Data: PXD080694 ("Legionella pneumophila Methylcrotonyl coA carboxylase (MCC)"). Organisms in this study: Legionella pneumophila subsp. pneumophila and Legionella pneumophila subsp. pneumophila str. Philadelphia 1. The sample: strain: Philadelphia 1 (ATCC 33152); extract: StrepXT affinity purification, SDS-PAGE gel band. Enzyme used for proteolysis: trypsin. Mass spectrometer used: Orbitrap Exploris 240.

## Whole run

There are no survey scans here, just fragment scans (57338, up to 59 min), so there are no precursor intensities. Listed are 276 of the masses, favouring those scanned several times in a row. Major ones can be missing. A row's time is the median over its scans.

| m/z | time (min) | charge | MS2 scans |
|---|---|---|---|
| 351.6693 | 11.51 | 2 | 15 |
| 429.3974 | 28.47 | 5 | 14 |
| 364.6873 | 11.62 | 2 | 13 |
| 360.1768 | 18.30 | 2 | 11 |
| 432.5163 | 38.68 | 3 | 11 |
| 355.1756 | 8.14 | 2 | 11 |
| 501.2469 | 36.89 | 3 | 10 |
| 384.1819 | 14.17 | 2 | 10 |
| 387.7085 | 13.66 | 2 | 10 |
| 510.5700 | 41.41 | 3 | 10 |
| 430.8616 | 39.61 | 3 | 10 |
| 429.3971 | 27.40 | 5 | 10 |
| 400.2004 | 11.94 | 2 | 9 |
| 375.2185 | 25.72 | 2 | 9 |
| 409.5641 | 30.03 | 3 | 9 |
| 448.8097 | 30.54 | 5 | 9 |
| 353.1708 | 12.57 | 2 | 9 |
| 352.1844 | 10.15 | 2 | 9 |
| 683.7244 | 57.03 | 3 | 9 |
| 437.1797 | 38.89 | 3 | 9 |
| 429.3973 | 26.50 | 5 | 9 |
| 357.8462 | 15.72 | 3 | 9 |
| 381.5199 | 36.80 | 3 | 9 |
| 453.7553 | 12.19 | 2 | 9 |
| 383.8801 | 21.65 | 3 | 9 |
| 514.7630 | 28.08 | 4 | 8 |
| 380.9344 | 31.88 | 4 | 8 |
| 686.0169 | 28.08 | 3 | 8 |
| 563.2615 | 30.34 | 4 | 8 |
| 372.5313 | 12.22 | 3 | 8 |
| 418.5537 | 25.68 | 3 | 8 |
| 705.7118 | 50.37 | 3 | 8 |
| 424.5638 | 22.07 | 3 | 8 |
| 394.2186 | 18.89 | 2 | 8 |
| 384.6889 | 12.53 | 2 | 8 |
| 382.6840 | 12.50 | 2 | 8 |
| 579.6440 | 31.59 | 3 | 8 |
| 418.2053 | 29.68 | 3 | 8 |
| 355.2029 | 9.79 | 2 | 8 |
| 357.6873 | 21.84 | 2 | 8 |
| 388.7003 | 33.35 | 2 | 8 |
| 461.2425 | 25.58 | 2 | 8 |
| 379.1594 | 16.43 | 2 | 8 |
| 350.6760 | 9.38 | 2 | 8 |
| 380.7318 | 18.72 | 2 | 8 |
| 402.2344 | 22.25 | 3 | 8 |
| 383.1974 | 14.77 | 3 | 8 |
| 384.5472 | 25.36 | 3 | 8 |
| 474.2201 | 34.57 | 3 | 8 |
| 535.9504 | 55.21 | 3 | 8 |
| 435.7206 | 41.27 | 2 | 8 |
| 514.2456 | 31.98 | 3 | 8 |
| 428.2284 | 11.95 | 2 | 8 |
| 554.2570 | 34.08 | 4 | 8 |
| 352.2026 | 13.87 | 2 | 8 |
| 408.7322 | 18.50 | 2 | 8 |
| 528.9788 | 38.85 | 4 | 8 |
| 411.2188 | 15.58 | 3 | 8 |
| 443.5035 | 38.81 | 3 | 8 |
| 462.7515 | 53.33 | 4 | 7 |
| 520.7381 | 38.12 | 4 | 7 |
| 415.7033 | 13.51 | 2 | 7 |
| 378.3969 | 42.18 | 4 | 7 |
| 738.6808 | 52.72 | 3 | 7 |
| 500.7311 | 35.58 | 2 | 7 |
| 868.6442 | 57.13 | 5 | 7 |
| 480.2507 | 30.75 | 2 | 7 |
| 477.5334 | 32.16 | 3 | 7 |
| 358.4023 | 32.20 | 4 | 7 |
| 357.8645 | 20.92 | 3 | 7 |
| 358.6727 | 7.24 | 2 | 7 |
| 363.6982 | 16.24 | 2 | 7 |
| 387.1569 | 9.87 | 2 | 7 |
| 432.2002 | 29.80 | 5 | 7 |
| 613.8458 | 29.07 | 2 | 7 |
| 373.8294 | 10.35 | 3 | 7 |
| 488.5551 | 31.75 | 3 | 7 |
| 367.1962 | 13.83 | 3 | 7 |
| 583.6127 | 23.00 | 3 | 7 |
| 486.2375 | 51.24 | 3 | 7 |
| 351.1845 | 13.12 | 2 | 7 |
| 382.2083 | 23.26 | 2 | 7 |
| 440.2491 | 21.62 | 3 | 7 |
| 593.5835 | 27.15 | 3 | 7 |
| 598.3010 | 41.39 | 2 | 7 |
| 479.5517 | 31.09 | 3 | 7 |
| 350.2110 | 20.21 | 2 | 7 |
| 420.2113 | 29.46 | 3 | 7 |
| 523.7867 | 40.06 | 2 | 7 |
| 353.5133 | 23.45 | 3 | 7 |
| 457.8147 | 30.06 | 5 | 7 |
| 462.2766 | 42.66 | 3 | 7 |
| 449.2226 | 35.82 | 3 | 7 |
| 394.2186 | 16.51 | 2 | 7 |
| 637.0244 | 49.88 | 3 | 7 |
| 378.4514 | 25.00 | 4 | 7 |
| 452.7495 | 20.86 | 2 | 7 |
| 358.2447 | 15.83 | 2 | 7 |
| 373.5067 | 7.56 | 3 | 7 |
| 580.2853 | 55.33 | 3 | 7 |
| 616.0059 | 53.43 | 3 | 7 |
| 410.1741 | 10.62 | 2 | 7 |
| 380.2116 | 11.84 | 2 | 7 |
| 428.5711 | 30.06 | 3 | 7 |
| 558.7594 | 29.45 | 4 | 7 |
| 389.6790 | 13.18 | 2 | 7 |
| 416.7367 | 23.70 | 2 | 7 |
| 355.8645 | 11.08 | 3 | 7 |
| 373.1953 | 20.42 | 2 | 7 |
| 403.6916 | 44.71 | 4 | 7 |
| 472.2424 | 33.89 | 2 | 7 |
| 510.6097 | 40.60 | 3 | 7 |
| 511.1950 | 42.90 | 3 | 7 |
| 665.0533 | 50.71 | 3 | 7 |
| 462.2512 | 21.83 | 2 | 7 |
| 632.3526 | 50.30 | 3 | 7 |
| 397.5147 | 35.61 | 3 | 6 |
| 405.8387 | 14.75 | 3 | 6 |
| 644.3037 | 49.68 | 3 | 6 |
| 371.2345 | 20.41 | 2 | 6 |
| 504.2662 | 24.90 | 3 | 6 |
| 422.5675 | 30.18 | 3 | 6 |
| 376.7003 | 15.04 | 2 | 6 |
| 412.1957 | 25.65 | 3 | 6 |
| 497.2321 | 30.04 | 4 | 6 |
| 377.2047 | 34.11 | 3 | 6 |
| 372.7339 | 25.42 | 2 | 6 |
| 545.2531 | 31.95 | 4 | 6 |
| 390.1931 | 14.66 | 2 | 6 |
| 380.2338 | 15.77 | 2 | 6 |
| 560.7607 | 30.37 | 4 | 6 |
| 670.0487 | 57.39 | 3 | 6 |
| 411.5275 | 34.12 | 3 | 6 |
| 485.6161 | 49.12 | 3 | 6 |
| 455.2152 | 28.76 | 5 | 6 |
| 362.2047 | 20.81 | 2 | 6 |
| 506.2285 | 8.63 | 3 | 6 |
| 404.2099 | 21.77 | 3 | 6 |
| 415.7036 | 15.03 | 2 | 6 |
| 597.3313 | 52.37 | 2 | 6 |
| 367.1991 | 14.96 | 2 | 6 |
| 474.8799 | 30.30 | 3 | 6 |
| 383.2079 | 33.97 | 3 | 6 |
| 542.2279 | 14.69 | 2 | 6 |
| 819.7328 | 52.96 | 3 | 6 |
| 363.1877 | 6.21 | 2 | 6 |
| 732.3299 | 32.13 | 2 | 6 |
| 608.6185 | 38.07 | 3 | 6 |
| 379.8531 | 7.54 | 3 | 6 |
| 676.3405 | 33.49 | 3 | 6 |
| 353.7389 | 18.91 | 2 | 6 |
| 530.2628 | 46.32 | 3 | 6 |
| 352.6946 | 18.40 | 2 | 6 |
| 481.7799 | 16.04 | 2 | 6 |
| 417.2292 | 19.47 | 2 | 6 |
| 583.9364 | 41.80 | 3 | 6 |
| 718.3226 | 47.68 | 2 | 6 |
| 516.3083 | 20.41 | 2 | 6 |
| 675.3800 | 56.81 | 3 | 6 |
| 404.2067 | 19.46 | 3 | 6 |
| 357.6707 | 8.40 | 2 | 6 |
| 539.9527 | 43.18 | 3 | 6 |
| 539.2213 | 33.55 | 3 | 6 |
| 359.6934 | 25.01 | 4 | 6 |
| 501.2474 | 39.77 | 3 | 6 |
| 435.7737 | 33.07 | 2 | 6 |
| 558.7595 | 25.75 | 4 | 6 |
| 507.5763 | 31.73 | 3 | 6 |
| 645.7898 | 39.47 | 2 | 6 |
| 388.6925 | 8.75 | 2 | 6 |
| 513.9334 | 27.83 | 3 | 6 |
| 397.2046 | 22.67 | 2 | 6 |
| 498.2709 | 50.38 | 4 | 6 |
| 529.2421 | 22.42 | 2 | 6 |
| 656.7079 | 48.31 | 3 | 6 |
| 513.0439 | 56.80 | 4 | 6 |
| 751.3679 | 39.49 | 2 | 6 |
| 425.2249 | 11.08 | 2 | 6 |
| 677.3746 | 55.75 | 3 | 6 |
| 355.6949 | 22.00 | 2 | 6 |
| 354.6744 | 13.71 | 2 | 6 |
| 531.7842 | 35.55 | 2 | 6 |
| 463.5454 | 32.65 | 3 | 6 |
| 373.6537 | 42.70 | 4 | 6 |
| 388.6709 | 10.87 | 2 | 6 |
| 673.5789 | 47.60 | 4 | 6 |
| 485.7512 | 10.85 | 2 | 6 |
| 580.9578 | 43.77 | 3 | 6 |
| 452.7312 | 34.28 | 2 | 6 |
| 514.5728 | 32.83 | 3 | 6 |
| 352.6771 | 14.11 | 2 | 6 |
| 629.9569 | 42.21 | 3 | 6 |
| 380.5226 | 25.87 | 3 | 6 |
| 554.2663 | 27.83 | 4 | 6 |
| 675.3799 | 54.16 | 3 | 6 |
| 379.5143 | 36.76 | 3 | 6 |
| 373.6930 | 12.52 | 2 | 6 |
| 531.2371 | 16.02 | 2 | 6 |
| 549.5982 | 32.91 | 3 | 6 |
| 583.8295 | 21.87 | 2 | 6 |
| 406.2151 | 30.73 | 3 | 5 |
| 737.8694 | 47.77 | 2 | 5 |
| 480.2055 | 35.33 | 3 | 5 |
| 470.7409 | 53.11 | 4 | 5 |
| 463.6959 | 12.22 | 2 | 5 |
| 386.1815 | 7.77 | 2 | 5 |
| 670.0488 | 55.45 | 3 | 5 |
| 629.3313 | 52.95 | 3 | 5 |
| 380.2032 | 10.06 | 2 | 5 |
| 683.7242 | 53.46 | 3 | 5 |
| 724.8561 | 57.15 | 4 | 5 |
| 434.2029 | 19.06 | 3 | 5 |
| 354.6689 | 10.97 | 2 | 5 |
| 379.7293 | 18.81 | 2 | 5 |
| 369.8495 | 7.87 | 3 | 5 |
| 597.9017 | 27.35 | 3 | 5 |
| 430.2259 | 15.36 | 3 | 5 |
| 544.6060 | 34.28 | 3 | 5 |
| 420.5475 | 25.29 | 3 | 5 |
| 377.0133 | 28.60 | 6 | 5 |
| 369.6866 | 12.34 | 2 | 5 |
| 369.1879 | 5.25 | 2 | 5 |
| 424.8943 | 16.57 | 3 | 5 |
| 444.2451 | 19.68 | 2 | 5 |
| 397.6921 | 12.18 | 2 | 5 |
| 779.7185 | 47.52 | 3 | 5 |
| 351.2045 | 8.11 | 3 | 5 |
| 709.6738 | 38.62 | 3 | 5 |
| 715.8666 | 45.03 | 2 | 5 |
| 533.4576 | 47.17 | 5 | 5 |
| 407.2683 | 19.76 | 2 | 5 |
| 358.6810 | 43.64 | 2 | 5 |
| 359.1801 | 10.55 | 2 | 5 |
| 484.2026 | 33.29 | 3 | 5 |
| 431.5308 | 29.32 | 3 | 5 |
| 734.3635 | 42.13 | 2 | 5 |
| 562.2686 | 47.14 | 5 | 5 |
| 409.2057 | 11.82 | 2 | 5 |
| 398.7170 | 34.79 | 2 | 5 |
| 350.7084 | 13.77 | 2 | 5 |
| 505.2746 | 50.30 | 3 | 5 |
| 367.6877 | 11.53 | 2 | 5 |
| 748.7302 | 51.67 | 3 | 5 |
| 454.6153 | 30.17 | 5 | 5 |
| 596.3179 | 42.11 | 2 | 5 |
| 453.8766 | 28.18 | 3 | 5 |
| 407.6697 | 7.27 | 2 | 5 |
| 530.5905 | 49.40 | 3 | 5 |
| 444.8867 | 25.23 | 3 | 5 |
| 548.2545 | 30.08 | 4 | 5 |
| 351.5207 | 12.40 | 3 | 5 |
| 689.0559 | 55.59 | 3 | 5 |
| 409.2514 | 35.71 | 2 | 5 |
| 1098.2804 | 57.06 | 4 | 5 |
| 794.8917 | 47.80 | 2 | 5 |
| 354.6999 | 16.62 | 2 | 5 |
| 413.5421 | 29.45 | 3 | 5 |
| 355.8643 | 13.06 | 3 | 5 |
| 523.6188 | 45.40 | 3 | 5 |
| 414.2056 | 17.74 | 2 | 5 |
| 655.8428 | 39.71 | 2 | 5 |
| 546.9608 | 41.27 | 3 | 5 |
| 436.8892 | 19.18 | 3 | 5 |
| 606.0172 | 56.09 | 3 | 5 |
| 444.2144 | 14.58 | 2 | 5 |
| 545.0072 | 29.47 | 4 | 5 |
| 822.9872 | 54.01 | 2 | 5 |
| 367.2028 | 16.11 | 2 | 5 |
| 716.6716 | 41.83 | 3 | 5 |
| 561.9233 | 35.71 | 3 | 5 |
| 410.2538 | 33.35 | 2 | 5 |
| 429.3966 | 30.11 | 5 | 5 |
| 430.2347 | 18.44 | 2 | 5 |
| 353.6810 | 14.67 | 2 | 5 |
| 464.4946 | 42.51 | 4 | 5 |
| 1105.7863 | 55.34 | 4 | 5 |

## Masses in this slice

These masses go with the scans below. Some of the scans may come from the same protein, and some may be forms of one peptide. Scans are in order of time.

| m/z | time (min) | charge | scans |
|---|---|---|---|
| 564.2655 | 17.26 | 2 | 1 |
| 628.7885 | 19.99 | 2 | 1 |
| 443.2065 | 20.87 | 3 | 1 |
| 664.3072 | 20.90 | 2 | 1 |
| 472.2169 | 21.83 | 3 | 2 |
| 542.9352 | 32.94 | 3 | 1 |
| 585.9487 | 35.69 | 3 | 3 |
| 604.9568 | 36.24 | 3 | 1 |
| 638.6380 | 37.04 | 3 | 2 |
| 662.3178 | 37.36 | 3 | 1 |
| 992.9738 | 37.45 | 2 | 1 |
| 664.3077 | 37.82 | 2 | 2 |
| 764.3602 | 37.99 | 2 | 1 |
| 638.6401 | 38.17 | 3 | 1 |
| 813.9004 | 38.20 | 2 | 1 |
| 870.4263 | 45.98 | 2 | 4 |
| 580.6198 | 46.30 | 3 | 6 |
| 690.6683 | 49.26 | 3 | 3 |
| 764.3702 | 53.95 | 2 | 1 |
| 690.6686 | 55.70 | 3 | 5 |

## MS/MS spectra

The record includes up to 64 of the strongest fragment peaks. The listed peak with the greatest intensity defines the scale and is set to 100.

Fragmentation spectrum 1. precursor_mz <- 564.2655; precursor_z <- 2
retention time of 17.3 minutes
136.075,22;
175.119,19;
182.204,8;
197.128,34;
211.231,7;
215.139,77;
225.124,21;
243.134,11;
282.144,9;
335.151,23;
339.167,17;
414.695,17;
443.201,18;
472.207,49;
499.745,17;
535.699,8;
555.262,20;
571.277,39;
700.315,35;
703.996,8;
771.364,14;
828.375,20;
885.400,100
Rank 1: ELGGAEVHC[+57.0215]R [0.99]
Labelled peaks: 885.400 y8, 215.139 a2, 472.207 y3, 571.277 y4, 700.315 y5, 335.151 y2, 225.124 b2-H2O, 828.375 y7, 555.262 parent-H2O^2, 175.119 y1, 443.201 y8^2, 499.745 y9^2, 339.167 b4-H2O, 414.695 y7^2, 771.364 y6, 243.134 b2, 282.144 b3-H2O

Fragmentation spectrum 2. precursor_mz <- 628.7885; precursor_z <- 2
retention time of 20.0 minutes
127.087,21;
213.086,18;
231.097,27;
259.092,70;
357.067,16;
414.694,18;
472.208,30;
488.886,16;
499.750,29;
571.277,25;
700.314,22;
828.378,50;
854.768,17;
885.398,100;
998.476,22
Against scan 1, this peptide measures about 129.05 Da heavier. Shared peaks include scan 1's y3, y4, y5, y7, y7^2, y8 and y9^2.
Rank 1: EELGGAEVHC[+57.0215]R [0.99]
Labelled peaks: 885.398 y8, 259.092 b2, 828.378 y7, 472.208 y3, 499.750 y9^2, 231.097 a2, 571.277 y4, 998.476 y9, 700.314 y5, 414.694 y7^2

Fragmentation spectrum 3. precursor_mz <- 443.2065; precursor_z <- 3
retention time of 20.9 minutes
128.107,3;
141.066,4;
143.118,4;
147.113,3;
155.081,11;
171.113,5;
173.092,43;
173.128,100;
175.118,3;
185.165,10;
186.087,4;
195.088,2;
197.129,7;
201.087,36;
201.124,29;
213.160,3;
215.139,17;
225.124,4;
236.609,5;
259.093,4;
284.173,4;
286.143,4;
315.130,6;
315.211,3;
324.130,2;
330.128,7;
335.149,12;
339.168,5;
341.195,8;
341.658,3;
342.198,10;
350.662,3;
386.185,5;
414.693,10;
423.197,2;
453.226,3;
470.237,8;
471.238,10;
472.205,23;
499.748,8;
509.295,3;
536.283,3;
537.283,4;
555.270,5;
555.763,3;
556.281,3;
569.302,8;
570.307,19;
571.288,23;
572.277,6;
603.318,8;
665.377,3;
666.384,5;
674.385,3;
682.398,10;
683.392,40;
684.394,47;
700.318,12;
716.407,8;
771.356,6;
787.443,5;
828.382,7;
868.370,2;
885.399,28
Relative to scan 2, this peptide measures about 71.04 Da heavier. Recurring here: that scan's y3, y5, y7, y7^2, y8 and y9^2. Shifted by that mass: that scan's b2 to 330.128 (b3 here).
Rank 1: AEELGGAEVHC[+57.0215]R [0.99]
Labelled peaks: 173.092 a2, 201.087 b2, 885.399 y8, 472.205 y3, 335.149 y2, 700.318 y5, 414.693 y7^2, 499.748 y9^2, 330.128 b3, 828.382 y7, 315.130 int. GGAE, 771.356 y6, 555.270 y10-H2O^2, 236.609 y3^2, 386.185 y6^2, 286.143 y4^2, 186.087 int. GGA, 555.763 y10-NH3^2, 175.118 y1, 341.658 y5-H2O^2, 350.662 y5^2, 868.370 y8-NH3

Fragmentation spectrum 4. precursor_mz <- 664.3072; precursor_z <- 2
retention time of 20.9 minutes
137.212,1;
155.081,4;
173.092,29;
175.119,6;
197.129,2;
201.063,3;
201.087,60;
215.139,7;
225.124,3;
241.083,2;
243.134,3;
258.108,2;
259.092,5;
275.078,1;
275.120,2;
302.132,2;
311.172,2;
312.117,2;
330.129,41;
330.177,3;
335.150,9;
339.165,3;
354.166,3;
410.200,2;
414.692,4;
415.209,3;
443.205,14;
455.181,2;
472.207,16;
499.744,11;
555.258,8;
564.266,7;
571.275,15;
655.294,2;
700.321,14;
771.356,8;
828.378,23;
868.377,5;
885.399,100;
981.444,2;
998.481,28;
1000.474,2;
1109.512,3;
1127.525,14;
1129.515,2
Same neutral mass as scan 3, in a different charge state and at about the same time. Shared peaks include that scan's y2, y3, y5, y6, y7, y7^2, y8 and y9^2.
Rank 1: AEELGGAEVHC[+57.0215]R [0.99]
Labelled peaks: 885.399 y8, 201.087 b2, 330.129 b3, 173.092 a2, 998.481 y9, 828.378 y7, 472.207 y3, 571.275 y4, 443.205 y8^2, 700.321 y5, 1127.525 y10, 499.744 y9^2, 335.150 y2, 771.356 y6, 555.258 y10-H2O^2, 215.139 int. EL-CO, 564.266 y10^2, 175.119 y1, 868.377 y8-NH3, 259.092 int. EE, 414.692 y7^2, 243.134 int. EL, 225.124 int. EL-H2O, 1109.512 y10-H2O, 241.083 int. EE-H2O, 312.117 b3-H2O, 455.181 y3-NH3, 302.132 a3, 258.108 int. GAE

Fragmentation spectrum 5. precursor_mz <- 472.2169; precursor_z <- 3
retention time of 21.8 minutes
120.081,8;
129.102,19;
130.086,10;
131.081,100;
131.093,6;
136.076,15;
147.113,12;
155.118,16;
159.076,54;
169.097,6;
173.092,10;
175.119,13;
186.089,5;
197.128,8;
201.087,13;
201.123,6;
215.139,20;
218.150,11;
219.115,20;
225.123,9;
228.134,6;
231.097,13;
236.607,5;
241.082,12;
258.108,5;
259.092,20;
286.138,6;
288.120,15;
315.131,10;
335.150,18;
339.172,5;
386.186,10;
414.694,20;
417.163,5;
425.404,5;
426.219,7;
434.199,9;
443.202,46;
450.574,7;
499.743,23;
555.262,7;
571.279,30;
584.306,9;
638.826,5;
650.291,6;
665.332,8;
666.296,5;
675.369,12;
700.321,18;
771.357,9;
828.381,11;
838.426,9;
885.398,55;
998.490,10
Relative to scan 4, this peptide measures about 87.03 Da heavier. Recurring here: scan 4's y5, y6, y7, y7^2, y8, y8^2, y9 and y9^2. Moved by the same mass: scan 4's b2 to 288.120 (b3 here), b3 to 417.163 (b4 here).
Rank 1: SAEELGGAEVHC[+57.0215]R [0.99]
Labelled peaks: 131.081 a2, 885.398 y8, 159.076 b2, 443.202 y8^2, 571.279 y4, 499.743 y9^2, 414.694 y7^2, 259.092 int. EE, 700.321 y5, 335.150 y2, 288.120 b3, 201.087 int. AE, 231.097 int. EE-CO, 175.119 y1, 241.082 int. EE-H2O, 828.381 y7, 173.092 int. AE-CO, 998.490 y9, 315.131 int. GGAE, 386.186 y6^2, 771.357 y6, 434.199 y8-H2O^2, 555.262 y10-H2O^2, 286.138 y4^2, 228.134 int. LGG, 236.607 y3^2, 417.163 b4, 186.089 int. GGA, 258.108 int. GAE

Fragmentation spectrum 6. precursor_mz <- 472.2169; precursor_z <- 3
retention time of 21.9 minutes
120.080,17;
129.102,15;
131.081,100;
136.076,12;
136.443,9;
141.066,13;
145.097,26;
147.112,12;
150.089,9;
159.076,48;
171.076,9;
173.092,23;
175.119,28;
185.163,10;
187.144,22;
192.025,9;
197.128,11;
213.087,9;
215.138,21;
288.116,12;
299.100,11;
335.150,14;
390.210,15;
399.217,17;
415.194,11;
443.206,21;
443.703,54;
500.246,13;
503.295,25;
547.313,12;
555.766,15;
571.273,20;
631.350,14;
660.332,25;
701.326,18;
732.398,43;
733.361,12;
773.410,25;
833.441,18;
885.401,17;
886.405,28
Same precursor as scan 5 and at about the same time. Shared peaks include that scan's b2, b3, y1, y2, y4, y8 and y8^2.
Rank 1: SAEELGGAEVHC[+57.0215]R [0.99]
Labelled peaks: 131.081 a2, 159.076 b2, 175.119 y1, 443.206 y8^2, 571.273 y4, 885.401 y8, 335.150 y2, 141.066 b2-H2O, 288.116 b3

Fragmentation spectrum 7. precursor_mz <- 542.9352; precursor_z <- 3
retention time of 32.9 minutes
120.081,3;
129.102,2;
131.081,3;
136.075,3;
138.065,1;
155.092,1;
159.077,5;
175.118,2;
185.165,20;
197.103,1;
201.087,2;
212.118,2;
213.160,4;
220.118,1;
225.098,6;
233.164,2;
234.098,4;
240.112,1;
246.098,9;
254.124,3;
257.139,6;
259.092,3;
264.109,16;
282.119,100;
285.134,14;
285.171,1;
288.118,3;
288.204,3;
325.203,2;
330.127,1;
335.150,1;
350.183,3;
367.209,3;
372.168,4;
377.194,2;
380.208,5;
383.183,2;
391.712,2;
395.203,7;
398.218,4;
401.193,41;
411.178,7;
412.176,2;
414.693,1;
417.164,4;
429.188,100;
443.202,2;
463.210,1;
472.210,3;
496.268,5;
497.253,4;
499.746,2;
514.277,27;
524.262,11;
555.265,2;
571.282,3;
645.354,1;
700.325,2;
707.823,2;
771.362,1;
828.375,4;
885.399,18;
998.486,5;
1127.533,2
Against scan 5, this peptide measures about 212.15 Da heavier. Shared peaks include that scan's y5, y6, y7, y7^2, y8, y8^2, y9 and y9^2.
Rank 1: VISAEELGGAEVHC[+57.0215]R [0.90]
Labelled peaks: 185.165 a2, 885.399 y8, 998.486 y9, 213.160 b2, 828.375 y7, 472.210 y3, 571.282 y4, 175.118 y1, 700.325 y5, 499.746 y9^2, 1127.533 y10, 443.202 y8^2, 707.823 y13^2, 555.265 y10-H2O^2, 771.362 y6, 335.150 y2, 414.693 y7^2

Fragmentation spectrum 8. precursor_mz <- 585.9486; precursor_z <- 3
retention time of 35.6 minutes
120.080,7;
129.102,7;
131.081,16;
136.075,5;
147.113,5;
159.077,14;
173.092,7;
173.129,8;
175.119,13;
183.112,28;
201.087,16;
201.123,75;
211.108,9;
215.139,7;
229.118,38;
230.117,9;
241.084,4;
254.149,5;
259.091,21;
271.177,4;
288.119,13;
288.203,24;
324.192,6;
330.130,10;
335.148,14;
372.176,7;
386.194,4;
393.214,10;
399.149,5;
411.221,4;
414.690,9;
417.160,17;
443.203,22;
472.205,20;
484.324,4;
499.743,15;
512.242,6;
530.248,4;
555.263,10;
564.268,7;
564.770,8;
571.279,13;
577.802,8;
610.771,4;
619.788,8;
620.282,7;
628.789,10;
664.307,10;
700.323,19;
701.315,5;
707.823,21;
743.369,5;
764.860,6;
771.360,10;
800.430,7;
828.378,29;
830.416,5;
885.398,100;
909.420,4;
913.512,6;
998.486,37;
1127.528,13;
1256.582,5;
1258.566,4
Against scan 7, this peptide measures about 129.04 Da heavier. Shared peaks include that scan's y7, y7^2, y8, y8^2, y9, y9^2, y10 and y13^2.
Rank 1: EVISAEELGGAEVHC[+57.0215]R [0.99]
Labelled peaks: 885.398 y8, 201.123 a2, 229.118 b2, 998.486 y9, 828.378 y7, 443.203 y8^2, 259.091 int. EE, 707.823 y13^2, 472.205 y3, 700.323 y5, 417.160 int. SAEE, 131.081 int. SA-CO, 201.087 int. AE, 499.743 y9^2, 159.077 int. SA, 335.148 y2, 1127.528 y10, 175.119 y1, 571.279 y4, 288.119 int. SAE, 664.307 y12^2, 771.360 y6, 555.263 y10-H2O^2, 330.130 int. AEE, 628.789 y11^2, 414.690 y7^2, 211.108 b2-H2O, 564.770 y10^2 M+1, 619.788 y11-H2O^2, 564.268 y10^2, 173.092 int. AE-CO, 620.282 y11-NH3^2, 372.176 int. EEL, 324.192 b3-H2O, 1256.582 y11, 241.084 int. EE-H2O, 411.221 b4-H2O

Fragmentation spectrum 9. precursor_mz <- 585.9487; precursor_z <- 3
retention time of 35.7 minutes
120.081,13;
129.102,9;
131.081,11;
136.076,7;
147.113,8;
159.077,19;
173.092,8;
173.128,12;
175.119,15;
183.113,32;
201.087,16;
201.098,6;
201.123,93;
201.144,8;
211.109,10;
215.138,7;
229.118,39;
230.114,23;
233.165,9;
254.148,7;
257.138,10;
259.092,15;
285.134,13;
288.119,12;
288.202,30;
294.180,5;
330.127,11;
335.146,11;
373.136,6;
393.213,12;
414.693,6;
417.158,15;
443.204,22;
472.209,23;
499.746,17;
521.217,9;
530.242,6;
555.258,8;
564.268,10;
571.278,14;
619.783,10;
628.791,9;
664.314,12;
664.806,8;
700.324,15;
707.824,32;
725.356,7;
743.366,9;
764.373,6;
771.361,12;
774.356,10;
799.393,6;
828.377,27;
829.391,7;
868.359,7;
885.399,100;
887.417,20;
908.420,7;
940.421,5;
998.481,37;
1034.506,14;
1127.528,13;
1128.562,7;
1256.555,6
Same precursor as scan 8 and at about the same time. The peaks in common include scan 8's y9, y9^2, y10, y10^2, y11, y11^2, y12^2 and y13^2.
Rank 1: EVISAEELGGAEVHC[+57.0215]R [0.99]
Labelled peaks: 885.399 y8, 201.123 a2, 229.118 b2, 998.481 y9, 707.824 y13^2, 828.377 y7, 472.209 y3, 443.204 y8^2, 159.077 int. SA, 499.746 y9^2, 201.087 int. AE, 700.324 y5, 175.119 y1, 259.092 int. EE, 571.278 y4, 1127.528 y10, 288.119 int. SAE, 664.314 y12^2, 771.361 y6, 131.081 int. SA-CO, 335.146 y2, 564.268 y10^2, 619.783 y11-H2O^2, 211.109 b2-H2O, 628.791 y11^2, 555.258 y10-H2O^2, 173.092 int. AE-CO, 414.693 y7^2, 764.373 y14^2, 1256.555 y11

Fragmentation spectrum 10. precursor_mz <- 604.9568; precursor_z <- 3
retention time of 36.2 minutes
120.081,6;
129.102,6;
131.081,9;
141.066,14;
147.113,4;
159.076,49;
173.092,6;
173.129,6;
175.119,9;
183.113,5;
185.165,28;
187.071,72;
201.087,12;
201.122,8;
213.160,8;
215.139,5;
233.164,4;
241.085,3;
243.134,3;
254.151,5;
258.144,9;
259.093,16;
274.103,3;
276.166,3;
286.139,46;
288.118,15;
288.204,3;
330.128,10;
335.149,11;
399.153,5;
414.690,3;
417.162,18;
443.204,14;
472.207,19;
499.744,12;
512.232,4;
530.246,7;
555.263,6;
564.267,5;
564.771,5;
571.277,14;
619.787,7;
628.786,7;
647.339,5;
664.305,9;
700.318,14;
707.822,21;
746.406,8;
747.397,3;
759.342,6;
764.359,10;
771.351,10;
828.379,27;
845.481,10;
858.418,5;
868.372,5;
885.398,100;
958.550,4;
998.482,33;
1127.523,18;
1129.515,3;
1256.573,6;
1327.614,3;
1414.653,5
Against scan 9, this peptide measures about 57.02 Da heavier. Recurring here: that scan's y9^2, y10, y10^2, y11, y11^2, y12^2, y13^2 and y14^2. Moved by the same mass: scan 9's b2 to 286.139 (b3 here).
Rank 1: GEVISAEELGGAEVHC[+57.0215]R [0.99]
Labelled peaks: 885.398 y8, 187.071 b2, 159.076 a2, 286.139 b3, 998.482 y9, 185.165 int. VI-CO, 828.379 y7, 707.822 y13^2, 472.207 y3, 417.162 int. SAEE, 1127.523 y10, 259.093 int. EE, 288.118 int. SAE, 700.318 y5, 443.204 y8^2, 571.277 y4, 201.087 int. AE, 499.744 y9^2, 335.149 y2, 330.128 int. AEE, 771.351 y6, 764.359 y14^2, 175.119 y1, 258.144 a3, 664.305 y12^2, 213.160 int. VI, 201.122 int. IS, 628.786 y11^2, 619.787 y11-H2O^2, 173.092 int. AE-CO, 173.129 int. IS-CO, 1256.573 y11, 555.263 y10-H2O^2, 183.113 int. IS-H2O, 868.372 y8-NH3, 564.771 y10^2 M+1, 215.139 int. EL-CO, 564.267 y10^2, 414.690 y7^2, 243.134 int. EL, 1327.614 y12

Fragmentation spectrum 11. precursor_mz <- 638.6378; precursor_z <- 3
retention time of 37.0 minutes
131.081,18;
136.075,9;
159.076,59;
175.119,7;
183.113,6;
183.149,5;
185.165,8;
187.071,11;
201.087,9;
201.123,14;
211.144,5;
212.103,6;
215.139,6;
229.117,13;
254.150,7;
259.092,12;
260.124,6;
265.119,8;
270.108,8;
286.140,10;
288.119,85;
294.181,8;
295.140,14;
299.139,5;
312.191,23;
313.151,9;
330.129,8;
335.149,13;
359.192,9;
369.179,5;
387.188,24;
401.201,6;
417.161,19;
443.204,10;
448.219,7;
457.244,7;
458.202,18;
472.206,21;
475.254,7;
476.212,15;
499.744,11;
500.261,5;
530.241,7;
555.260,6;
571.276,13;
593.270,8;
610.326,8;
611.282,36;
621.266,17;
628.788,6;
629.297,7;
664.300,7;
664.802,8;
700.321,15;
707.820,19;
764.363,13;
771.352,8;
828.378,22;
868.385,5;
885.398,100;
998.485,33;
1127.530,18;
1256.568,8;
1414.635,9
Against scan 10, this peptide measures about 101.04 Da heavier. Shared peaks include scan 10's y9, y9^2, y10, y11, y11^2, y12^2, y13^2 and y14^2. Moved by the same mass: that scan's b2 to 288.119 (b3 here), b3 to 387.188 (b4 here).
Rank 1: TGEVISAEELGGAEVHC[+57.0215]R [0.99]
Labelled peaks: 885.398 y8, 288.119 b3, 159.076 b2, 998.485 y9, 387.188 b4, 828.378 y7, 472.206 y3, 417.161 int. SAEE, 707.820 y13^2, 131.081 a2, 1127.530 y10, 700.321 y5, 201.123 int. IS, 335.149 y2, 764.363 y14^2, 571.276 y4, 229.117 int. EV, 259.092 int. EE, 499.744 y9^2, 187.071 int. GE, 286.140 y4^2, 443.204 y8^2, 1414.635 y13, 359.192 a4, 201.087 int. AE, 771.352 y6, 664.802 y12^2 M+1, 330.129 int. AEE, 270.108 b3-H2O, 1256.568 y11, 664.300 y12^2, 175.119 y1, 183.113 int. IS-H2O, 628.788 y11^2, 260.124 a3, 555.260 y10-H2O^2, 401.201 int. ISAE, 369.179 b4-H2O

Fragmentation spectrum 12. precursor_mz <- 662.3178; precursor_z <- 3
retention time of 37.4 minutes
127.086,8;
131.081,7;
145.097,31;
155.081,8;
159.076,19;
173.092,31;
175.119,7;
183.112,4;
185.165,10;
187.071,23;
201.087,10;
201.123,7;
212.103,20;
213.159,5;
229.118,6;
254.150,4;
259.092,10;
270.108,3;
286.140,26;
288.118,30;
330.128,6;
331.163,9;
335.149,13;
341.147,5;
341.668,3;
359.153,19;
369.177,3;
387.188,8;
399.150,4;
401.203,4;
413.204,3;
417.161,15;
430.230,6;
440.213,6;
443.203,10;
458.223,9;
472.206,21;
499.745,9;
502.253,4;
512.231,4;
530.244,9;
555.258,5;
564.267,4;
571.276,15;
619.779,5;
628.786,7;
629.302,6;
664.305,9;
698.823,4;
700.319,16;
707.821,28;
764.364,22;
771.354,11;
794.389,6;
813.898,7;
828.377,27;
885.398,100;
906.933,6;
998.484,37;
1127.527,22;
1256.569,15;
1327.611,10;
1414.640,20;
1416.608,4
Against scan 11, the neutral mass is about 71.04 Da heavier. Shared peaks include that scan's y9^2, y10, y11, y11^2, y12^2, y13, y13^2 and y14^2. Shifted by that mass: that scan's b3 to 359.153 (b4 here), b4 to 458.223 (b5 here).
Rank 1: ATGEVISAEELGGAEVHC[+57.0215]R [0.99]
Labelled peaks: 885.398 y8, 998.484 y9, 145.097 a2, 173.092 b2, 288.118 int. TGE, 707.821 y13^2, 828.377 y7, 286.140 y4^2, 187.071 int. GE, 1127.527 y10, 764.364 y14^2, 472.206 y3, 1414.640 y13, 212.103 b3-H2O, 159.076 int. TG, 359.153 b4, 700.319 y5, 417.161 int. SAEE, 571.276 y4, 1256.569 y11, 335.149 y2, 771.354 y6, 201.087 int. AE, 259.092 int. EE, 185.165 int. VI-CO, 1327.611 y12, 443.203 y8^2, 458.223 b5, 664.305 y12^2, 499.745 y9^2, 331.163 a4, 155.081 b2-H2O, 387.188 int. TGEV, 175.119 y1, 201.123 int. IS, 131.081 int. TG-CO, 813.898 y15^2, 628.786 y11^2, 440.213 b5-H2O, 430.230 a5, 906.933 y17^2, 330.128 int. AEE, 229.118 int. EV, 619.779 y11-H2O^2, 341.147 b4-H2O, 555.258 y10-H2O^2, 213.159 int. VI, 698.823 y13-H2O^2, 183.112 int. IS-H2O, 564.267 y10^2, 401.203 int. ISAE, 270.108 int. TGE-H2O

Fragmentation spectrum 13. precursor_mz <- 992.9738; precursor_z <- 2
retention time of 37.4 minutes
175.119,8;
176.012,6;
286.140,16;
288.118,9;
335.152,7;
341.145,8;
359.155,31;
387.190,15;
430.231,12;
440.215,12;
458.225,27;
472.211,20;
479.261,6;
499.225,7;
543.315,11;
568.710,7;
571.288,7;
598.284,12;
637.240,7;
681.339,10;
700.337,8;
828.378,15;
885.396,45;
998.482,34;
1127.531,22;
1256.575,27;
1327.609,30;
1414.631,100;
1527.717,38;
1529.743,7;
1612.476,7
Same neutral mass as scan 12, at another charge and at about the same time. The peaks in common include that scan's y4, y7, y8, y9, y10, y11, y12 and y13.
Rank 1: ATGEVISAEELGGAEVHC[+57.0215]R [0.99]
Labelled peaks: 1414.631 y13, 885.396 y8, 1527.717 y14, 998.482 y9, 359.155 b4, 1327.609 y12, 458.225 b5, 1256.575 y11, 1127.531 y10, 472.211 y3, 286.140 int. GEV, 387.190 int. TGEV, 828.378 y7, 430.231 a5, 440.215 b5-H2O, 288.118 int. TGE, 175.119 y1, 341.145 b4-H2O, 335.152 y2, 571.288 y4

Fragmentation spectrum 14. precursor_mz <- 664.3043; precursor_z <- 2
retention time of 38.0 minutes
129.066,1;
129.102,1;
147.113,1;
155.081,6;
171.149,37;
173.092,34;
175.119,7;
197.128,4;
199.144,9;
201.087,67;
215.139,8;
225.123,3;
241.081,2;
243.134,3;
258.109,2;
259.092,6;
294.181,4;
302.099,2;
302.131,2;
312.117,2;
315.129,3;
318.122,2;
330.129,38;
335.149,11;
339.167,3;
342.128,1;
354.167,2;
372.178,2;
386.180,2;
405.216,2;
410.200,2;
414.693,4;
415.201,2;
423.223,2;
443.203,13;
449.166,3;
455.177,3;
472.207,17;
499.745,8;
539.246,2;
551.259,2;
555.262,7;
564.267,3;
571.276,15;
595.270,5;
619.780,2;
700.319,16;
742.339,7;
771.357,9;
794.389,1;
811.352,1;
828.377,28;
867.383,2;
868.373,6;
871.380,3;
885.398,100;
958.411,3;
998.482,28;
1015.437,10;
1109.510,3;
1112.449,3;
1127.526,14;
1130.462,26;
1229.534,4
The same neutral mass as scan 3, at another charge, but 17 min later. Recurring here: scan 3's y3, y5, y6, y6^2, y7, y7^2, y8 and y9^2.
Rank 1: AEELGGAEVHC[+57.0215]R [0.99]
Labelled peaks: 885.398 y8, 201.087 b2, 330.129 b3, 173.092 a2, 998.482 y9, 828.377 y7, 472.207 y3, 700.319 y5, 571.276 y4, 1127.526 y10, 443.203 y8^2, 335.149 y2, 771.357 y6, 215.139 int. EL-CO, 499.745 y9^2, 175.119 y1, 555.262 y10-H2O^2, 868.373 y8-NH3, 259.092 int. EE, 414.693 y7^2, 564.267 y10^2, 1109.510 y10-H2O, 455.177 y3-NH3, 243.134 int. EL, 225.123 int. EL-H2O, 315.129 int. GGAE, 312.117 b3-H2O, 302.131 a3, 241.081 int. EE-H2O, 867.383 y8-H2O, 354.167 int. EEL-H2O, 539.246 b6-H2O, 258.109 int. GAE, 372.178 int. EEL, 386.180 y6^2, 619.780 y11-H2O^2, 318.122 y2-NH3, 129.066 int. GA, 811.352 y7-NH3

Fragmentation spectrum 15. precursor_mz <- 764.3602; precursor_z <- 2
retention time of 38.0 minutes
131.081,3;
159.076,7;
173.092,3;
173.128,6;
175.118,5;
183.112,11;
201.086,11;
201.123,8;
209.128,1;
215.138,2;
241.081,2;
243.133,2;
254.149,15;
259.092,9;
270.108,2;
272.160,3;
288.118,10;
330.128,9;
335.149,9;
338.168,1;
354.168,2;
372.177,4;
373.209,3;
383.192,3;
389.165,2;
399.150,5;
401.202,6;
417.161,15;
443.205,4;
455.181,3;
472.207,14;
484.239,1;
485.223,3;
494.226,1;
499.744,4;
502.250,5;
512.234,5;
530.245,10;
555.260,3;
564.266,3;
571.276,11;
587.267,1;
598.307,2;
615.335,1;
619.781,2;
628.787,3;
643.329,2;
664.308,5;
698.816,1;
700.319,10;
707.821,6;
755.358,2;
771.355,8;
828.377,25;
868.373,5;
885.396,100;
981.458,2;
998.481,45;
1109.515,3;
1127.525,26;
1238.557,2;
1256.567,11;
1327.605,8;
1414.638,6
Against scan 7, this peptide measures about 99.08 Da lighter. Shared peaks include that scan's y6, y7, y8, y8^2, y9, y9^2, y10 and y13^2.
Rank 1: ISAEELGGAEVHC[+57.0215]R [0.90]
Labelled peaks: 885.396 y8, 998.481 y9, 1127.525 y10, 828.377 y7, 417.161 int. SAEE, 254.149 b3-H2O, 472.207 y3, 201.086 int. AE, 571.276 y4, 1256.567 y11, 183.112 b2-H2O, 530.245 b5, 700.319 y5, 288.118 int. SAE, 259.092 int. EE, 330.128 int. AEE, 335.149 y2, 1327.605 y12, 201.123 b2, 771.355 y6, 159.076 int. SA, 401.202 b4, 173.128 a2, 1414.638 y13, 707.821 y13^2, 512.234 b5-H2O, 175.118 y1, 664.308 y12^2, 502.250 a5, 868.373 y8-NH3, 443.205 y8^2, 499.744 y9^2, 372.177 int. EEL, 131.081 int. SA-CO, 373.209 a4, 173.092 int. AE-CO, 383.192 b4-H2O, 1109.515 y10-H2O, 272.160 b3, 628.787 y11^2, 564.266 y10^2, 555.260 y10-H2O^2, 455.181 y3-NH3, 619.781 y11-H2O^2, 243.133 int. EL, 354.168 int. EEL-H2O, 215.138 int. EL-CO, 981.458 y9-NH3, 755.358 parent-H2O^2, 1238.557 y11-H2O, 270.108 int. SAE-H2O, 241.081 int. EE-H2O, 643.329 b6, 615.335 a6, 698.816 y13-H2O^2

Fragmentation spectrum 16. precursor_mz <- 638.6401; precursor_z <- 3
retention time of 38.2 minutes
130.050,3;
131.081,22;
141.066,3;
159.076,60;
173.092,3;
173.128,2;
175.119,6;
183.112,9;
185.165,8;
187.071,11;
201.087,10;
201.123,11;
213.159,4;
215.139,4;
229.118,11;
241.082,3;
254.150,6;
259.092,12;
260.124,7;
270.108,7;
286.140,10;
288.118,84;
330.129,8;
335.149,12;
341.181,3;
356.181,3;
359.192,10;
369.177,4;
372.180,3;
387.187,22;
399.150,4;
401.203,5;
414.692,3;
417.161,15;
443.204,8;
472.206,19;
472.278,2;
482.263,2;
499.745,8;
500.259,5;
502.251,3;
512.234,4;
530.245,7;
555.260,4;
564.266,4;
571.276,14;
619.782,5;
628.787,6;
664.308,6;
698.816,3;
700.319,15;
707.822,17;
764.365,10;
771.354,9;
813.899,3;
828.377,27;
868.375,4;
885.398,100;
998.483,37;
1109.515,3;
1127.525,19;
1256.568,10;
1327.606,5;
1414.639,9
The same precursor as scan 11. The peaks in common include scan 11's y9^2, y10, y11, y11^2, y12^2, y13, y13^2 and y14^2.
Rank 1: TGEVISAEELGGAEVHC[+57.0215]R [0.99]
Labelled peaks: 885.398 y8, 288.118 b3, 159.076 b2, 998.483 y9, 828.377 y7, 131.081 a2, 387.187 b4, 1127.525 y10, 472.206 y3, 707.822 y13^2, 417.161 int. SAEE, 700.319 y5, 571.276 y4, 335.149 y2, 259.092 int. EE, 229.118 int. EV, 187.071 int. GE, 201.123 int. IS, 764.365 y14^2, 201.087 int. AE, 359.192 a4, 286.140 y4^2, 1256.568 y11, 1414.639 y13, 183.112 int. IS-H2O, 771.354 y6, 330.129 int. AEE, 443.204 y8^2, 499.745 y9^2, 185.165 int. VI-CO, 270.108 b3-H2O, 260.124 a3, 664.308 y12^2, 175.119 y1, 628.787 y11^2, 1327.606 y12, 401.203 int. ISAE, 619.782 y11-H2O^2, 369.177 b4-H2O, 868.375 y8-NH3, 213.159 int. VI, 555.260 y10-H2O^2, 564.266 y10^2, 241.082 int. EE-H2O, 173.092 int. AE-CO, 414.692 y7^2, 698.816 y13-H2O^2, 1109.515 y10-H2O, 141.066 b2-H2O, 813.899 y15^2, 173.128 int. IS-CO, 482.263 b5-H2O

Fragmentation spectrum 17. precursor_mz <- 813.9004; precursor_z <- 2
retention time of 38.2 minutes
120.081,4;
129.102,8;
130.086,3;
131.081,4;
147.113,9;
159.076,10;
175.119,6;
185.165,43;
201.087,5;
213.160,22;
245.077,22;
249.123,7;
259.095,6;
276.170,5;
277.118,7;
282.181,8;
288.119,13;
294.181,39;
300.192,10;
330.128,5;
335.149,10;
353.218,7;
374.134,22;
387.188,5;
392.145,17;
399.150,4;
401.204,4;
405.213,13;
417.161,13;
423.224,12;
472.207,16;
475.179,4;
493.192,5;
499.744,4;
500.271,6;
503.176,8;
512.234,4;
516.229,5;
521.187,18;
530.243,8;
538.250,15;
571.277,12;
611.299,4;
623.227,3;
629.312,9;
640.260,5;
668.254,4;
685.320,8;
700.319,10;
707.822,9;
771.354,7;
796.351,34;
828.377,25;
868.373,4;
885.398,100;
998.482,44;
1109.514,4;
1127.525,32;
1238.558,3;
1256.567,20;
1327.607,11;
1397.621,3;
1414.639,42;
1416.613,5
The same neutral mass as scan 7, in a different charge state, but 5 min later. Recurring here: scan 7's y5, y6, y7, y8, y9, y9^2, y10 and y13^2.
Rank 1: VISAEELGGAEVHC[+57.0215]R [0.99]
Labelled peaks: 885.398 y8, 998.482 y9, 185.165 a2, 1414.639 y13, 1127.525 y10, 828.377 y7, 213.160 b2, 1256.567 y11, 472.207 y3, 417.161 int. SAEE, 288.119 int. SAE, 571.277 y4, 1327.607 y12, 300.192 b3, 159.076 int. SA, 335.149 y2, 700.319 y5, 707.822 y13^2, 629.312 b6, 282.181 b3-H2O, 771.354 y6, 353.218 b4-H2O, 175.119 y1, 500.271 b5, 330.128 int. AEE, 201.087 int. AE, 868.373 y8-NH3, 499.744 y9^2, 611.299 b6-H2O, 1109.514 y10-H2O, 131.081 int. SA-CO, 401.204 int. ISAE, 1397.621 y13-NH3, 1238.558 y11-H2O

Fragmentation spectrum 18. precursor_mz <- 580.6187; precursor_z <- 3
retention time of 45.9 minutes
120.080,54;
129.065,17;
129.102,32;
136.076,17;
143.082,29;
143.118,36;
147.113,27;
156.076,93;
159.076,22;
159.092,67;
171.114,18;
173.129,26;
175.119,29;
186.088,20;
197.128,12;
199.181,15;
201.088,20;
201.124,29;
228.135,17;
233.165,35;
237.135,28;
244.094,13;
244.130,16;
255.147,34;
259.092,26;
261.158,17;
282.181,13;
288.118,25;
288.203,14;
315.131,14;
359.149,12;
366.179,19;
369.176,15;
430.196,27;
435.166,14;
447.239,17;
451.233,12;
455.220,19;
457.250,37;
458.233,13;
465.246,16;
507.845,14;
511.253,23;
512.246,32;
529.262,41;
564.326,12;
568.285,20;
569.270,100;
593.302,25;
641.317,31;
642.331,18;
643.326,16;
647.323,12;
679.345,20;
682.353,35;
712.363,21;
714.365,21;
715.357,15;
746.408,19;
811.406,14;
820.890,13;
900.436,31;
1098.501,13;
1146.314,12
Rank 1: AATGEVISAEELGGAEVH [0.99]
Labelled peaks: 569.270 y6, 156.076 y1, 529.262 b6, 682.353 y7, 255.147 y2, 512.246 y5, 143.082 b2, 237.135 y2-H2O, 430.196 b5, 288.118 int. TGE, 511.253 b6-H2O, 186.088 int. GGA, 366.179 y3-H2O, 455.220 y4, 228.135 int. LGG, 244.130 b3, 315.131 int. GGAE, 811.406 y8, 1098.501 y11

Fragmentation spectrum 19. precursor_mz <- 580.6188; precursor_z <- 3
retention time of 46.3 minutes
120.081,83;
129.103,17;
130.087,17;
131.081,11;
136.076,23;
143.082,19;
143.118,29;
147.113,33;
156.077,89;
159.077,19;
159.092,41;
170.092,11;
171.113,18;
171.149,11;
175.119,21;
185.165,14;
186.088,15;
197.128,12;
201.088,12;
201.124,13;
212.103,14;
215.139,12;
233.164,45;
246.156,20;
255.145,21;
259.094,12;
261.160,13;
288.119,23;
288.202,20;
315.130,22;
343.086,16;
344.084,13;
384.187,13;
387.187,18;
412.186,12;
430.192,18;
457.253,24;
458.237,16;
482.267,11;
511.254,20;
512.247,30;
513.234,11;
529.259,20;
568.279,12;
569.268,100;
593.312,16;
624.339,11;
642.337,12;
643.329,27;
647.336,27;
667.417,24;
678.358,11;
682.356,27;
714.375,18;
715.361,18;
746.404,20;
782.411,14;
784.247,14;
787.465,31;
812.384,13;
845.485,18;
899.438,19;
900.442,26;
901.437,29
Same precursor as scan 18 and at about the same time. Shared peaks include that scan's b2, b5, b6, y1, y2, y5, y6 and y7.
Rank 1: AATGEVISAEELGGAEVH [0.99]
Labelled peaks: 569.268 y6, 156.077 y1, 512.247 y5, 682.356 y7, 288.119 int. TGE, 315.130 int. GGAE, 255.145 y2, 529.259 b6, 511.254 b6-H2O, 143.082 b2, 387.187 int. TGEV, 430.192 b5, 186.088 int. GGA, 782.411 b9-H2O, 384.187 y3, 412.186 b5-H2O, 624.339 b7-H2O

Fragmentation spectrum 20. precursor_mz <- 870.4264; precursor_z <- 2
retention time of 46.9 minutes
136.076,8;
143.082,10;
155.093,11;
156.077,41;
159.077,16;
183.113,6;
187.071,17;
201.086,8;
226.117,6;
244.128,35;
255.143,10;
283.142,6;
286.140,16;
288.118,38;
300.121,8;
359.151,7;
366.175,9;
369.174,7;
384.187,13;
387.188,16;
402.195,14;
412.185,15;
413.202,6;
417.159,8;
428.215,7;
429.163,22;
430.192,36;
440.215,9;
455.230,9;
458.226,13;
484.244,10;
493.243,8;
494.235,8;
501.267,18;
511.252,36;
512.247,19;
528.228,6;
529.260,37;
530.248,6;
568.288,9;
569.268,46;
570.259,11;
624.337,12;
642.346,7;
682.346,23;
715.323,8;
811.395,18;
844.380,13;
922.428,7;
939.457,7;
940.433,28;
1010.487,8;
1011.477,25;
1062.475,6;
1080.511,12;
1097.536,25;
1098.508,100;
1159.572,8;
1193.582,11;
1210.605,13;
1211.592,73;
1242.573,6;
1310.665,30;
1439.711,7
The same neutral mass as scan 19, at another charge. Recurring here: scan 19's b5, b6, y1, y2, y3, y5, y6 and y7.
Rank 1: AATGEVISAEELGGAEVH [0.99]
Labelled peaks: 1098.508 y11, 1211.592 y12, 569.268 y6, 156.077 y1, 288.118 int. TGE, 529.260 b6, 511.252 b6-H2O, 430.192 b5, 244.128 b3, 1310.665 y13, 940.433 y9, 1011.477 y10, 682.346 y7, 512.247 y5, 501.267 a6, 811.395 y8, 187.071 int. GE, 159.077 int. TG, 286.140 int. GEV, 387.188 int. TGEV, 412.185 b5-H2O, 402.195 a5, 1210.605 b13-H2O, 384.187 y3, 1080.511 y11-H2O, 624.337 b7-H2O, 1193.582 y12-H2O, 255.143 y2, 143.082 b2, 455.230 y4, 366.175 y3-H2O, 201.086 int. AE, 494.235 y5-H2O, 417.159 int. SAEE, 642.346 b7, 1439.711 y14, 922.428 y9-H2O, 283.142 b4-H2O, 226.117 b3-H2O

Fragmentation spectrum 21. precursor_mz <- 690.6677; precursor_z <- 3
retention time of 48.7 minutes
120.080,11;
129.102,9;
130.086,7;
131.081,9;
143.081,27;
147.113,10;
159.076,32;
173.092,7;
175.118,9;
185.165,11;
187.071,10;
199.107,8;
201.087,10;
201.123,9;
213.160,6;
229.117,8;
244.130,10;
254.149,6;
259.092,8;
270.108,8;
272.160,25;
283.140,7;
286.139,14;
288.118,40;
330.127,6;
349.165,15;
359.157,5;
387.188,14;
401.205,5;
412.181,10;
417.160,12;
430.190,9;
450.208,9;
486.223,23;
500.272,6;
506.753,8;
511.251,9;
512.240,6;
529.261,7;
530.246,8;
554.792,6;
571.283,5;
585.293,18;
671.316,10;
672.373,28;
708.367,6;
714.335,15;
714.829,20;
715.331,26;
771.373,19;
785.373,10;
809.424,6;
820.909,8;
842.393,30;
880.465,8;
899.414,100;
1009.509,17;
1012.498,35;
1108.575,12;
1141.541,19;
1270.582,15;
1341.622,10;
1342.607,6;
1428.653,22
Against scan 12, this peptide measures about 85.05 Da heavier. Shared peaks include scan 12's y1. Shifted by that mass, divided by the ion's charge: scan 12's y5 to 785.373 (y6 here), y11 to 1341.622 (y12 here), y11^2 to 671.316 (y12^2 here).
Rank 1: AATGEVISAEELGGAEVHC[+71.0371]R [0.75]
Labelled peaks: 899.414 y8, 288.118 int. TGE, 1012.498 y9, 159.076 int. TG, 842.393 y7, 143.081 b2, 715.331 y13^2 M+1, 272.160 int. ISA, 486.223 y3, 1428.653 y13, 714.829 y13^2, 1141.541 y10, 771.373 y14^2, 585.293 y4, 714.335 y5, 1270.582 y11, 349.165 y2, 286.139 int. GEV, 387.188 int. TGEV, 417.160 int. SAEE, 185.165 int. VI-CO, 187.071 int. GE, 412.181 b5-H2O, 785.373 y6, 1341.622 y12, 244.130 b3, 671.316 y12^2, 201.087 int. AE, 131.081 int. TG-CO, 430.190 b5, 450.208 y8^2, 201.123 int. IS, 175.118 y1, 511.251 b6-H2O, 270.108 int. TGE-H2O, 259.092 int. EE, 820.909 y15^2, 229.117 int. EV, 506.753 y9^2, 173.092 int. AT, 283.140 b4-H2O, 529.261 b6, 330.127 int. AEE, 213.160 int. VI, 254.149 int. ISA-H2O, 401.205 int. ISAE, 359.157 int. ATGE

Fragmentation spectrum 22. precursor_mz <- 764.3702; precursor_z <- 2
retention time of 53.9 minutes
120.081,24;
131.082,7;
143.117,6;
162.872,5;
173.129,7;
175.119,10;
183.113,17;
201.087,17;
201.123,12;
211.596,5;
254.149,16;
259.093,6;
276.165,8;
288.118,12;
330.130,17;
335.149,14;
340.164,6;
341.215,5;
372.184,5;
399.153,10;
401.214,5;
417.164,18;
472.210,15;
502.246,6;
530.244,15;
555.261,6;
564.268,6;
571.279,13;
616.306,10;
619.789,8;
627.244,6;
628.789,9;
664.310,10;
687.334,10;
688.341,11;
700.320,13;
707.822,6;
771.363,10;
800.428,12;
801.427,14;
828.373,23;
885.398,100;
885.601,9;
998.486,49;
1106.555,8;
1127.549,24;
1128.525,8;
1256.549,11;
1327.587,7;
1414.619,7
Same precursor as scan 15, but 16 min later. Shared peaks include scan 15's y10, y10^2, y11, y11^2, y12, y12^2, y13 and y13^2.
Rank 1: ISAEELGGAEVHC[+57.0215]R [0.90]
Labelled peaks: 885.398 y8, 998.486 y9, 1127.549 y10, 828.373 y7, 417.164 int. SAEE, 183.113 b2-H2O, 330.130 int. AEE, 201.087 int. AE, 254.149 b3-H2O, 472.210 y3, 530.244 b5, 335.149 y2, 571.279 y4, 700.320 y5, 288.118 int. SAE, 201.123 b2, 1256.549 y11, 664.310 y12^2, 771.363 y6, 175.119 y1, 628.789 y11^2, 619.789 y11-H2O^2, 173.129 a2, 1414.619 y13, 1327.587 y12, 555.261 y10-H2O^2, 259.093 int. EE, 707.822 y13^2, 564.268 y10^2

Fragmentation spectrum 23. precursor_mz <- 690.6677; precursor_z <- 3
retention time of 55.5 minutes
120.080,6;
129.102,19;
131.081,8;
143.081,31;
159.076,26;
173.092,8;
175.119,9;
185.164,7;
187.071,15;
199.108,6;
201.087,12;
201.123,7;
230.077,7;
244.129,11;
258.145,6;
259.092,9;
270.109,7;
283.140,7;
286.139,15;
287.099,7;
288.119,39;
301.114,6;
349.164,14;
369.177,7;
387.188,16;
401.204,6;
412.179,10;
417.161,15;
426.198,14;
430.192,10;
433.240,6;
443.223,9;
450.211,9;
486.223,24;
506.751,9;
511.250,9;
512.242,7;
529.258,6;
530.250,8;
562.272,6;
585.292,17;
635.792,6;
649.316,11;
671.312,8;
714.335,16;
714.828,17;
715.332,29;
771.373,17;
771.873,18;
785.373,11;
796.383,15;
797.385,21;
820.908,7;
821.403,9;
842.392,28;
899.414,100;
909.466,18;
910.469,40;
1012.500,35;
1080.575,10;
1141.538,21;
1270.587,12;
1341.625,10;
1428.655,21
Against scan 12, the neutral mass is about 85.05 Da heavier. Recurring here: scan 12's y1. Moved by the same mass, divided by the ion's charge: scan 12's y5 to 785.373 (y6 here), y11 to 1341.625 (y12 here), y11^2 to 671.312 (y12^2 here).
Rank 1: AATGEVISAEELGGAEVHC[+71.0371]R [0.75]
Labelled peaks: 899.414 y8, 288.119 int. TGE, 1012.500 y9, 143.081 b2, 715.332 y13^2 M+1, 842.392 y7, 159.076 int. TG, 486.223 y3, 1428.655 y13, 1141.538 y10, 771.873 y14^2 M+1, 585.292 y4, 714.828 y13^2, 771.373 y14^2, 387.188 int. TGEV, 714.335 y5, 417.161 int. SAEE, 286.139 int. GEV, 187.071 int. GE, 349.164 y2, 1270.587 y11, 201.087 int. AE, 785.373 y6, 244.129 b3, 1341.625 y12, 412.179 b5-H2O, 430.192 b5, 450.211 y8^2, 175.119 y1, 506.751 y9^2, 821.403 y15^2 M+1, 511.250 b6-H2O, 259.092 int. EE, 671.312 y12^2, 131.081 int. TG-CO, 173.092 int. AT, 283.140 b4-H2O, 201.123 int. IS, 270.109 int. TGE-H2O, 820.908 y15^2, 635.792 y11^2, 401.204 int. ISAE, 529.258 b6, 562.272 y10-H2O^2

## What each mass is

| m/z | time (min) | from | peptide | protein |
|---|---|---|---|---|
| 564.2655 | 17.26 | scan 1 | ELGGAEVHC[+57.0215]R | Propionyl CoA carboxylase beta subunit (Q5ZUH1) |
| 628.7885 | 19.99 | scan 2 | EELGGAEVHC[+57.0215]R | Propionyl CoA carboxylase beta subunit (Q5ZUH1) |
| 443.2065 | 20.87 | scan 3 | AEELGGAEVHC[+57.0215]R | Propionyl CoA carboxylase beta subunit (Q5ZUH1) |
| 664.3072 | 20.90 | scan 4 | AEELGGAEVHC[+57.0215]R | Propionyl CoA carboxylase beta subunit (Q5ZUH1) |
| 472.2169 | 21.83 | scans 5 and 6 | SAEELGGAEVHC[+57.0215]R | Propionyl CoA carboxylase beta subunit (Q5ZUH1) |
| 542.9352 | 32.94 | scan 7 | VISAEELGGAEVHC[+57.0215]R | Propionyl CoA carboxylase beta subunit (Q5ZUH1) |
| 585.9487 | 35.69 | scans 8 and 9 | EVISAEELGGAEVHC[+57.0215]R | Propionyl CoA carboxylase beta subunit (Q5ZUH1) |
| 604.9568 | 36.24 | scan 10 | GEVISAEELGGAEVHC[+57.0215]R | Propionyl CoA carboxylase beta subunit (Q5ZUH1) |
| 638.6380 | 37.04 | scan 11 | TGEVISAEELGGAEVHC[+57.0215]R | Propionyl CoA carboxylase beta subunit (Q5ZUH1) |
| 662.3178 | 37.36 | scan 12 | ATGEVISAEELGGAEVHC[+57.0215]R | Propionyl CoA carboxylase beta subunit (Q5ZUH1) |
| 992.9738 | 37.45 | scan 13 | ATGEVISAEELGGAEVHC[+57.0215]R | Propionyl CoA carboxylase beta subunit (Q5ZUH1) |
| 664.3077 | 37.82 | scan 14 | AEELGGAEVHC[+57.0215]R | Propionyl CoA carboxylase beta subunit (Q5ZUH1) |
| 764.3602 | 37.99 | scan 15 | ISAEELGGAEVHC[+57.0215]R | Propionyl CoA carboxylase beta subunit (Q5ZUH1) |
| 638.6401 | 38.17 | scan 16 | TGEVISAEELGGAEVHC[+57.0215]R | Propionyl CoA carboxylase beta subunit (Q5ZUH1) |
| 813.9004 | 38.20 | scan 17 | VISAEELGGAEVHC[+57.0215]R | Propionyl CoA carboxylase beta subunit (Q5ZUH1) |
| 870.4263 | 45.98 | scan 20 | AATGEVISAEELGGAEVH | Propionyl CoA carboxylase beta subunit (Q5ZUH1) |
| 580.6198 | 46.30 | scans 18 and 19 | AATGEVISAEELGGAEVH | Propionyl CoA carboxylase beta subunit (Q5ZUH1) |
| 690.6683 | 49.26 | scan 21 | AATGEVISAEELGGAEVHC[+71.0371]R (uncertain) | Propionyl CoA carboxylase beta subunit (Q5ZUH1), if the peptide is right |
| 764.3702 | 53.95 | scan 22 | ISAEELGGAEVHC[+57.0215]R | Propionyl CoA carboxylase beta subunit (Q5ZUH1) |
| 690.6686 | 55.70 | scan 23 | AATGEVISAEELGGAEVHC[+71.0371]R (uncertain) | Propionyl CoA carboxylase beta subunit (Q5ZUH1), if the peptide is right |

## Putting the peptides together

- Scans 1, 2, 3, 4, 5, 6, 7, 8, 9, 10, 11, 12, 13, 14, 15, 16, 17, 18, 19, 20 and 22: 11 peptides of Propionyl CoA carboxylase beta subunit (lpg1827, Q5ZUH1). These scans cover residues 221-240 of its 535 residues. Scans 21 and 23 may belong here too.